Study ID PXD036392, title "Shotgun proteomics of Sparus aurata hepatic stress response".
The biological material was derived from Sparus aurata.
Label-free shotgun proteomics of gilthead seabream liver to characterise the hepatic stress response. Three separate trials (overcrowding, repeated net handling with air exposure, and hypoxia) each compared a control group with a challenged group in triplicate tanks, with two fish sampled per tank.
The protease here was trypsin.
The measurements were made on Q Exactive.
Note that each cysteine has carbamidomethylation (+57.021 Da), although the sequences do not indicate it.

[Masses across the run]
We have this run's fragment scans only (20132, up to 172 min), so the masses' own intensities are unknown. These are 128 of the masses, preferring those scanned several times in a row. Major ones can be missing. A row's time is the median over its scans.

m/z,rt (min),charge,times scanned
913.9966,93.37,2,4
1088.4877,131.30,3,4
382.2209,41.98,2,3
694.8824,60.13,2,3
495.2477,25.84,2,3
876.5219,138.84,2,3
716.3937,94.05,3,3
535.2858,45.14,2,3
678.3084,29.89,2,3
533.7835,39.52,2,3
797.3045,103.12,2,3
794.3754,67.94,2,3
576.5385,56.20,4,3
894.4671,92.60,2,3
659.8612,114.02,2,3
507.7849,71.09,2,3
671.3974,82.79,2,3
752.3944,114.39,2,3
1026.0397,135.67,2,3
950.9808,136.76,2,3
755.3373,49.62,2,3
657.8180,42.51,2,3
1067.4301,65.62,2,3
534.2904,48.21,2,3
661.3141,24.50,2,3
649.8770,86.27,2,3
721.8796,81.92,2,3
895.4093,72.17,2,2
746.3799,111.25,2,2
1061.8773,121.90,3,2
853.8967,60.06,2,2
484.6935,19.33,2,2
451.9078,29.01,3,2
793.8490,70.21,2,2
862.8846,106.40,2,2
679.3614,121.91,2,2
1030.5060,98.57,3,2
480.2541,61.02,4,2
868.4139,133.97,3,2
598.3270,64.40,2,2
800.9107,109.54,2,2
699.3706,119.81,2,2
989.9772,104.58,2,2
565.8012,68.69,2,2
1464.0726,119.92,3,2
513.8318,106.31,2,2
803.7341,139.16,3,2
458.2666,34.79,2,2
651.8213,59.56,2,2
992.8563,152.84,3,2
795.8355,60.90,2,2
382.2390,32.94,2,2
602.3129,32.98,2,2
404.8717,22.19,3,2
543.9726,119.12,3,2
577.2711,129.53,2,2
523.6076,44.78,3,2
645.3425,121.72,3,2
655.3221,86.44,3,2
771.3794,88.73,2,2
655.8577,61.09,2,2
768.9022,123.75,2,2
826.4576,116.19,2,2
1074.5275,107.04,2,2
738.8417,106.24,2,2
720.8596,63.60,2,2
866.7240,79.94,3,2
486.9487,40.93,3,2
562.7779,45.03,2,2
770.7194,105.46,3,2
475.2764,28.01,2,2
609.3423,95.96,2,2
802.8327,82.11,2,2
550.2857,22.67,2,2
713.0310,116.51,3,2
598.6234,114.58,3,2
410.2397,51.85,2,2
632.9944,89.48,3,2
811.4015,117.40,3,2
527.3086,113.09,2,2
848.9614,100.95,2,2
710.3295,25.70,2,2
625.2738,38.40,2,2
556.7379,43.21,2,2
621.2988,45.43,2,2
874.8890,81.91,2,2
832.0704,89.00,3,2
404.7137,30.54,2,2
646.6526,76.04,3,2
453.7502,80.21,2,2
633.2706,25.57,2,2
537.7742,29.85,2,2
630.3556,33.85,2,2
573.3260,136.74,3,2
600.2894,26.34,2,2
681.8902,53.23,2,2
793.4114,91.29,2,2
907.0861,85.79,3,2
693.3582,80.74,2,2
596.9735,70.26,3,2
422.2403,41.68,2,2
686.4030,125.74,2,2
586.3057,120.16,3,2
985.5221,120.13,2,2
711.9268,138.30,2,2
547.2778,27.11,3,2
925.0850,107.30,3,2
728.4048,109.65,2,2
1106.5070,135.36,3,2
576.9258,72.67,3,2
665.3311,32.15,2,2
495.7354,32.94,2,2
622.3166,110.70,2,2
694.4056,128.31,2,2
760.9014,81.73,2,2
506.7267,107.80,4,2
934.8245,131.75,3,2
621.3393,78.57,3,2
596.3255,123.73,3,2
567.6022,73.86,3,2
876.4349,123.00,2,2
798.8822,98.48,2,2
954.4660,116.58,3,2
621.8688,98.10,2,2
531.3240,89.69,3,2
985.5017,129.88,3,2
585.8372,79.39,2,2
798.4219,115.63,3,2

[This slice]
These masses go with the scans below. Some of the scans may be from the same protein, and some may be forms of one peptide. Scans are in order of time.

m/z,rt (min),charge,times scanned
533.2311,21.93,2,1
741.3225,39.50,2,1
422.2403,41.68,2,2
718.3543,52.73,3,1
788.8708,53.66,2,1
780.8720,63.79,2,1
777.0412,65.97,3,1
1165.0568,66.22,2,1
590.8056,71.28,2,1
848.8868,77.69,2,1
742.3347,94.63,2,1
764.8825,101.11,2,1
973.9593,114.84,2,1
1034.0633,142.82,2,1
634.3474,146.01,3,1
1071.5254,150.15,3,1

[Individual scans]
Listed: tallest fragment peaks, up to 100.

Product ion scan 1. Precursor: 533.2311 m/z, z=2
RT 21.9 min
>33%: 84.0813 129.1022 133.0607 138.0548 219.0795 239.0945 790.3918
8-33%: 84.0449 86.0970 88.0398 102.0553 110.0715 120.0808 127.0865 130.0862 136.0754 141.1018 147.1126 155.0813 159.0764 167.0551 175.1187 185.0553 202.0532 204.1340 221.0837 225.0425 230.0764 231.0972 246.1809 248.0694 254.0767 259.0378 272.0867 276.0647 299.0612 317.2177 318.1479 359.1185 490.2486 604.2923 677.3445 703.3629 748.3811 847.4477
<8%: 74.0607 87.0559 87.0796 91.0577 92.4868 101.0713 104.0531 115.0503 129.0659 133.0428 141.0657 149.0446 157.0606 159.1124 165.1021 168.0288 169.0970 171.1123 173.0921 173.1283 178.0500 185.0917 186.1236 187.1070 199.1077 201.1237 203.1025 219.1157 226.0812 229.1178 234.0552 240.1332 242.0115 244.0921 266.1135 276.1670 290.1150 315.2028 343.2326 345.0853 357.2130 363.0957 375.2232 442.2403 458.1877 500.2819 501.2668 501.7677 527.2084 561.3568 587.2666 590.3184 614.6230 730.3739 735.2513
Possible sequences:
* DCSVNDEVK, almost certain, 99%
Interpreted peaks: 84.04 = E-H2O immonium, 84.08 = K-NH3 immonium, 87.06 = N immonium, 88.04 = a1, 102.06 = E immonium, 129.10 = y1-H2O, 130.09 = y1-NH3, 133.04 = C(cam) immonium, 147.11 = y1, 246.18 = y2, 248.07 = a2, 276.06 = b2, 345.09 = b3-H2O, 357.21 = y3-H2O, 359.12 = internal NDE, 363.10 = b3, 375.22 = y3, 458.19 = internal VNDE, 490.25 = y4, 587.27 = y5-NH3, 604.29 = y5, 703.36 = y6, 790.39 = y7

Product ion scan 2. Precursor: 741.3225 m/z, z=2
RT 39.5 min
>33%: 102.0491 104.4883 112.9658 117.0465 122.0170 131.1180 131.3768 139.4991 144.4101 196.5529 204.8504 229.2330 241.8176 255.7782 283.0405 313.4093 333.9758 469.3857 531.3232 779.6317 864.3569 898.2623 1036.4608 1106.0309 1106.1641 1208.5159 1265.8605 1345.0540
Possible sequences:
* ICGDSECEGLVSR, highly likely, 90%
Interpreted peaks: 531.32 = y5, 1036.46 = y9, 1208.52 = y11

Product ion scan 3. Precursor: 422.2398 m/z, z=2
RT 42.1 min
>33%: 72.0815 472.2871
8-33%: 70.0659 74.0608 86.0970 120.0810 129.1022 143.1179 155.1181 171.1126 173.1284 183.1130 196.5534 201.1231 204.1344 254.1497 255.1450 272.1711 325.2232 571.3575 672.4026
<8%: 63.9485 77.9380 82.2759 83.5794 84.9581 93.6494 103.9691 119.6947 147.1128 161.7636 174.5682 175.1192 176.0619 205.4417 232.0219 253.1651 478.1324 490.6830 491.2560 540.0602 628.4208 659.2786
Possible sequences: no reliable match

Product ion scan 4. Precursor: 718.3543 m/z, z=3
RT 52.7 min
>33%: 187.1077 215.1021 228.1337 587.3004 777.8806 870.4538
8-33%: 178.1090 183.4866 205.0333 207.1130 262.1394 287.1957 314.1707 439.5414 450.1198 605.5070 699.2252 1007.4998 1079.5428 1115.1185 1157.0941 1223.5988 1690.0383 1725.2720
Possible sequences:
* DVVQSAPAYGSAHPVSPEVDK, highly likely, 90%
Interpreted peaks: 187.11 = a2, 215.10 = b2, 228.13 = internal VQ, 262.14 = y2, 314.17 = b3, 587.30 = y5, 870.45 = y8

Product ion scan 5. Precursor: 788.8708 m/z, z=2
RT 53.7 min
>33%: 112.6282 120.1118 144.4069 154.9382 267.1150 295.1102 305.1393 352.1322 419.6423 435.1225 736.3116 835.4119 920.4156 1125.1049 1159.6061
Possible sequences:
* M[Oxidation]FGAGYVSTGGPSTTK, about even, 60%
* something else, about even, 40%
Interpreted peaks: 267.12 = a2, 295.11 = b2, 352.13 = b3, 835.41 = y9

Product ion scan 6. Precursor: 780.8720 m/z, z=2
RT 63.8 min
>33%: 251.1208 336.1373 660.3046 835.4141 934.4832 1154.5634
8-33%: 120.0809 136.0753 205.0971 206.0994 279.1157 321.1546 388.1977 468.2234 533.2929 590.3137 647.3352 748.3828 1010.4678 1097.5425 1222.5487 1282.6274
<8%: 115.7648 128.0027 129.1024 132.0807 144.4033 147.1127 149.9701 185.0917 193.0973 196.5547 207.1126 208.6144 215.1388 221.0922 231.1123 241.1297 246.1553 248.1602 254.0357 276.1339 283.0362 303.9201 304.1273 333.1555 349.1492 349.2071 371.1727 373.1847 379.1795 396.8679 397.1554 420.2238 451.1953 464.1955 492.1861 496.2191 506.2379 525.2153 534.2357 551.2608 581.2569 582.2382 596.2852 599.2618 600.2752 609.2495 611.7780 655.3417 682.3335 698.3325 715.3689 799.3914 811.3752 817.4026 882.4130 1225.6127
Possible sequences:
* MFGAGYVSTGGPSTTK, almost certain, 99%
Interpreted peaks: 120.08 = F immonium, 129.10 = y1-H2O, 136.08 = Y immonium, 147.11 = y1, 185.09 = internal PS, 193.10 = internal GY-CO, 205.10 = internal FG, 221.09 = internal GY, 248.16 = y2, 251.12 = a2, 276.13 = internal FGA, 279.12 = b2, 333.16 = internal FGAG, 336.14 = b3, 349.15 = internal GAGY, 349.21 = y3, 464.20 = b5, 533.29 = y5, 590.31 = y6, 609.25 = b6-H2O, 647.34 = y7, 748.38 = y8, 817.40 = y9-H2O, 835.41 = y9, 934.48 = y10, 1097.54 = y11, 1154.56 = y12, 1225.61 = y13, 1282.63 = y14
Likely co-fragmented peptide: ELPPDQAEYCIAR [z=2] - 246.16 = y2, 682.33 = y5, 811.38 = y6, 882.41 = y7, 1010.47 = y8, 1222.55 = y10

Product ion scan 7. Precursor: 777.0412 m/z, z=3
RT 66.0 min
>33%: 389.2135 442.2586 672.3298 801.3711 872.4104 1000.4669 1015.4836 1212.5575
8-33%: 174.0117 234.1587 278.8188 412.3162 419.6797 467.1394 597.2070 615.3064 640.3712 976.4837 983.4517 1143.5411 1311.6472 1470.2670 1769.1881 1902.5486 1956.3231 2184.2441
Possible sequences:
* TDAQYSHLVQSVQAEGPEGGQK, highly likely, 90%
Interpreted peaks: 389.21 = y4, 615.31 = y6, 672.33 = y7, 801.37 = y8, 872.41 = y9, 1000.47 = y10, 1015.48 = b9, 1143.54 = b10, 1212.56 = b11-H2O

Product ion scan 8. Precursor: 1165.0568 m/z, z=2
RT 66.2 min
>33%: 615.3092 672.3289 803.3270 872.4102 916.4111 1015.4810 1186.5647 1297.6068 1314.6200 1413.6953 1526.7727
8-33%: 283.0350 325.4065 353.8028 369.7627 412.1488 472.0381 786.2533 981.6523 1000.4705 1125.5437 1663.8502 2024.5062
Same neutral mass as scan 7, at another charge and at about the same time. Shared peaks include that scan's b9, y6, y7, y9 and y10.
Possible sequences:
* TDAQYSHLVQSVQAEGPEGGQK, highly likely, 90%
Interpreted peaks: 615.31 = y6, 672.33 = y7, 803.33 = b7, 872.41 = y9, 916.41 = b8, 1000.47 = y10, 1015.48 = b9, 1125.54 = b10-H2O, 1186.56 = y12, 1297.61 = y13-NH3, 1314.62 = y13, 1413.70 = y14, 1526.77 = y15, 1663.85 = y16

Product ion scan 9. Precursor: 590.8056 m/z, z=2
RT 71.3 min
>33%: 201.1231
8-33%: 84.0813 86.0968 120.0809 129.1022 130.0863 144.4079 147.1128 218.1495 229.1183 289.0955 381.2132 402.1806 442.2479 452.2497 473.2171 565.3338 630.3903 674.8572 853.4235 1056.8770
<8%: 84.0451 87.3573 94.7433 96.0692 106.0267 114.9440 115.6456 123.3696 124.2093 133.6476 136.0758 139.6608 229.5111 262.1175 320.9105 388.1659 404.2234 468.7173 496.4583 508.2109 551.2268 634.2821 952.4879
Possible sequences:
* DIVCQIAYAK, almost certain, 99%
Interpreted peaks: 84.05 = Q-NH3 immonium, 84.08 = K-NH3 immonium, 86.10 = L/I immonium, 129.10 = y1-H2O, 130.09 = y1-NH3, 136.08 = Y immonium, 147.11 = y1, 201.12 = a2, 218.15 = y2, 229.12 = b2, 289.10 = internal CQ, 381.21 = y3, 388.17 = internal VCQ, 402.18 = internal CQI, 452.25 = y4, 473.22 = internal CQIA, 565.33 = y5, 853.42 = y7, 952.49 = y8

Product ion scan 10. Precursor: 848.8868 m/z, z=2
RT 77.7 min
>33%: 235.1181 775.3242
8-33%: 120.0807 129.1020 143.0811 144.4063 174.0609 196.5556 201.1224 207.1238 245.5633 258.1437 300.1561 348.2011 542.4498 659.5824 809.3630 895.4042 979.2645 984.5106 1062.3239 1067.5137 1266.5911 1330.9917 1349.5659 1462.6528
Possible sequences:
* PHLMSQDIPDDWDK, highly likely, 85%
* something else, less likely, 15%
Interpreted peaks: 129.10 = y1-H2O, 207.12 = a2, 235.12 = b2, 348.20 = b3, 775.32 = y6, 809.36 = b7, 1349.57 = y11, 1462.65 = y12

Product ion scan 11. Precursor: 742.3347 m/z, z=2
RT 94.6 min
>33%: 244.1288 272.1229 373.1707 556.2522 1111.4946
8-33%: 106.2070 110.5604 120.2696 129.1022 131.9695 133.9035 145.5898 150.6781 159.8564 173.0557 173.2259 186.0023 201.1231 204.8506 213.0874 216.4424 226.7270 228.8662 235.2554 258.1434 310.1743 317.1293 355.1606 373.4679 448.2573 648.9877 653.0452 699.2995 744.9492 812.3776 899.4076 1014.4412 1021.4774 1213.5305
Possible sequences:
* N[Deamidated]GVTPDSIEEMYK, almost certain, 98%
Interpreted peaks: 129.10 = y1-H2O, 173.06 = b2, 201.12 = internal VT, 213.09 = internal PD, 244.13 = a3, 258.14 = internal GVT, 272.12 = b3, 310.17 = y2, 355.16 = b4-H2O, 373.17 = b4, 556.25 = y9^2, 699.30 = y5, 812.38 = y6, 899.41 = y7, 1014.44 = y8, 1111.49 = y9

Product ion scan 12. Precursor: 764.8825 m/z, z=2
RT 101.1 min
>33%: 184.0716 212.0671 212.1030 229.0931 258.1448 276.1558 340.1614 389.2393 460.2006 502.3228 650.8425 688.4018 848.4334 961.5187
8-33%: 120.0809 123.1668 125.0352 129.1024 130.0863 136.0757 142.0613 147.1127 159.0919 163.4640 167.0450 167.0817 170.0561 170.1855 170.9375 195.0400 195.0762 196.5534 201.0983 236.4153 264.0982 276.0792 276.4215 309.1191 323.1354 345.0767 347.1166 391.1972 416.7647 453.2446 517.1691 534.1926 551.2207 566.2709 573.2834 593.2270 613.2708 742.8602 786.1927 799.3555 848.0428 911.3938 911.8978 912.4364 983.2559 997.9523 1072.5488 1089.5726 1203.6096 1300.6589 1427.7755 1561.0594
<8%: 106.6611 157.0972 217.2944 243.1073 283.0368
Possible sequences:
* NNPNQICWLLEK, almost certain, 99%
Interpreted peaks: 129.10 = y1-H2O, 130.09 = y1-NH3, 147.11 = y1, 159.09 = W immonium, 201.10 = a2, 212.07 = b2-NH3, 212.10 = internal NP, 229.09 = b2, 243.11 = internal NQ, 258.14 = y2-H2O, 276.16 = y2, 309.12 = b3-NH3, 340.16 = internal PNQ, 347.12 = internal CW, 389.24 = y3, 453.24 = internal PNQI, 460.20 = internal ICW, 502.32 = y4, 551.22 = b5-NH3, 573.28 = internal ICWL, 650.84 = y10^2, 688.40 = y5, 799.36 = internal PNQICW, 848.43 = y6, 961.52 = y7, 1072.55 = y8-NH3, 1089.57 = y8, 1203.61 = y9, 1300.66 = y10

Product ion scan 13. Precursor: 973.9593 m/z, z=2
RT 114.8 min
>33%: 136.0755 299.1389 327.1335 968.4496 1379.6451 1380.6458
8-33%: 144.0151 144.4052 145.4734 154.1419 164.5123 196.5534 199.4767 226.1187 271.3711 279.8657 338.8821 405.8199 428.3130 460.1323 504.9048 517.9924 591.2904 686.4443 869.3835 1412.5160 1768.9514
Possible sequences:
* YYIQPQWVYDCVNAK, highly likely, 90%
Interpreted peaks: 136.08 = Y immonium, 226.12 = internal QP, 299.14 = a2, 327.13 = b2, 591.29 = y5, 869.38 = y7, 968.45 = y8, 1379.65 = y11, 1380.65 = y11+i

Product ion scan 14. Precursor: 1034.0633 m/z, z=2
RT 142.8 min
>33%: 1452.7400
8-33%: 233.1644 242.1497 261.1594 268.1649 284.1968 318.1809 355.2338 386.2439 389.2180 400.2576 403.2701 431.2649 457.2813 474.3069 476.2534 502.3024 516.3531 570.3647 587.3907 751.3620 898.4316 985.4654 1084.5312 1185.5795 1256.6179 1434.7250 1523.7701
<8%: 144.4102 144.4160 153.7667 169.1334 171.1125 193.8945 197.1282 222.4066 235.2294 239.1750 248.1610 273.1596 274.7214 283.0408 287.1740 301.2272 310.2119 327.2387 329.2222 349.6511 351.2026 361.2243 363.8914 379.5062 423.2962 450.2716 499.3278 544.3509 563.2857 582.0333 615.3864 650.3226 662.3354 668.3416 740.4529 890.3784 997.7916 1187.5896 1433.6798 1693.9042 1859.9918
Possible sequences:
* LFIGLAPVATVSFTSSPMTK, almost certain, 99%
Interpreted peaks: 169.13 = internal PV-CO, 171.11 = internal IG, 197.13 = internal PV, 233.16 = a2, 242.15 = internal GLA, 248.16 = y2, 261.16 = b2, 268.16 = internal APV, 284.20 = internal IGL, 318.18 = internal FIG, 355.23 = internal IGLA, 403.27 = a4, 431.26 = b4, 476.25 = y4, 516.35 = a5, 544.35 = b5, 563.29 = y5, 587.39 = a6, 615.39 = b6, 650.32 = y6, 751.36 = y7, 898.43 = y8, 985.47 = y9, 1084.53 = y10, 1185.58 = y11, 1256.62 = y12, 1434.73 = y14-H2O, 1452.74 = y14, 1523.77 = y15

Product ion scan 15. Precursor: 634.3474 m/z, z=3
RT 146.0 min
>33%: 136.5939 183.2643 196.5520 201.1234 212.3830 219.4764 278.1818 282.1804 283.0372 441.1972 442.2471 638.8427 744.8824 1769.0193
Possible sequences:
* LSVLPDDLIWDVFGRR, about even, 60%
* something else, about even, 40%
Interpreted peaks: 201.12 = b2, 282.18 = b3-H2O, 441.20 = internal LPDD, 638.84 = y10^2, 744.88 = y12^2

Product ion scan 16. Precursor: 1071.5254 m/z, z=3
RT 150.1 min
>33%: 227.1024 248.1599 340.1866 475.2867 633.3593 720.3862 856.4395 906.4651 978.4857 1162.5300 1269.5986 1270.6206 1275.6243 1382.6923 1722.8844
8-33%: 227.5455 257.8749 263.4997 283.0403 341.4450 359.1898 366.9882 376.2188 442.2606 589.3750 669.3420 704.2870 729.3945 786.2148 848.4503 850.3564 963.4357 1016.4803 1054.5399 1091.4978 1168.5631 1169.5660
Possible sequences:
* AQIPFTACMAALSEPEILTDFWSSAVQTK, highly likely, 90%
Interpreted peaks: 227.10 = internal EP, 248.16 = y2, 340.19 = internal PEI, 359.19 = y3-NH3, 376.22 = y3, 475.29 = y4, 633.36 = y6, 669.34 = internal PEILTD, 720.39 = y7, 729.39 = b7, 906.47 = y8, 1091.50 = b10, 1162.53 = b11, 1168.56 = y10, 1169.57 = y10+i, 1269.60 = y11, 1275.62 = b12, 1382.69 = y12

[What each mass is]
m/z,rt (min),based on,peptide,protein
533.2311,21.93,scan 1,DCSVNDEVK,Zgc:162944 (A0A671UWL9)
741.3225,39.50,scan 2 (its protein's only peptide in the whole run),ICGDSECEGLVSR,mia2 (rests on one peptide)
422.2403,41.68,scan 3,not assigned,-
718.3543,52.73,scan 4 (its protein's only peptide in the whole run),DVVQSAPAYGSAHPVSPEVDK,PPA2 (rests on one peptide)
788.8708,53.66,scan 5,M[Oxidation]FGAGYVSTGGPSTTK (uncertain),"pmt, if the peptide is right"
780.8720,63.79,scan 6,MFGAGYVSTGGPSTTK,pmt
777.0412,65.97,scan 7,TDAQYSHLVQSVQAEGPEGGQK,pmt
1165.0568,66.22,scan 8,TDAQYSHLVQSVQAEGPEGGQK,pmt
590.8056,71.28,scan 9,DIVCQIAYAK,RPL5
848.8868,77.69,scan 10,PHLMSQDIPDDWDK,P4HB
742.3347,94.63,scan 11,N[Deamidated]GVTPDSIEEMYK,RPL5
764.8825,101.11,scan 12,NNPNQICWLLEK,pmt
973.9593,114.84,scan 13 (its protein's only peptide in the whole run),YYIQPQWVYDCVNAK,PES1 (rests on one peptide)
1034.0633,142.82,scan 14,LFIGLAPVATVSFTSSPMTK,LIPA
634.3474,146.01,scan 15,LSVLPDDLIWDVFGRR (uncertain),"LIPA, if the peptide is right"
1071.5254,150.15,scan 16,AQIPFTACMAALSEPEILTDFWSSAVQTK,USP5

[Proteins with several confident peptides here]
- Scans 6, 7, 8 and 12: 3 peptides of phosphoethanolamine N-methyltransferase (pmt, A0A671VYI3). These scans cover residues 172-193, 212-223 and 257-272 of its 492 residues. Scan 5 may belong here too.
- Scans 9 and 11: 2 peptides of Large ribosomal subunit protein uL18 (RPL5, A0A671V307). These scans cover residues 60-69 and 230-242 of its 298 residues.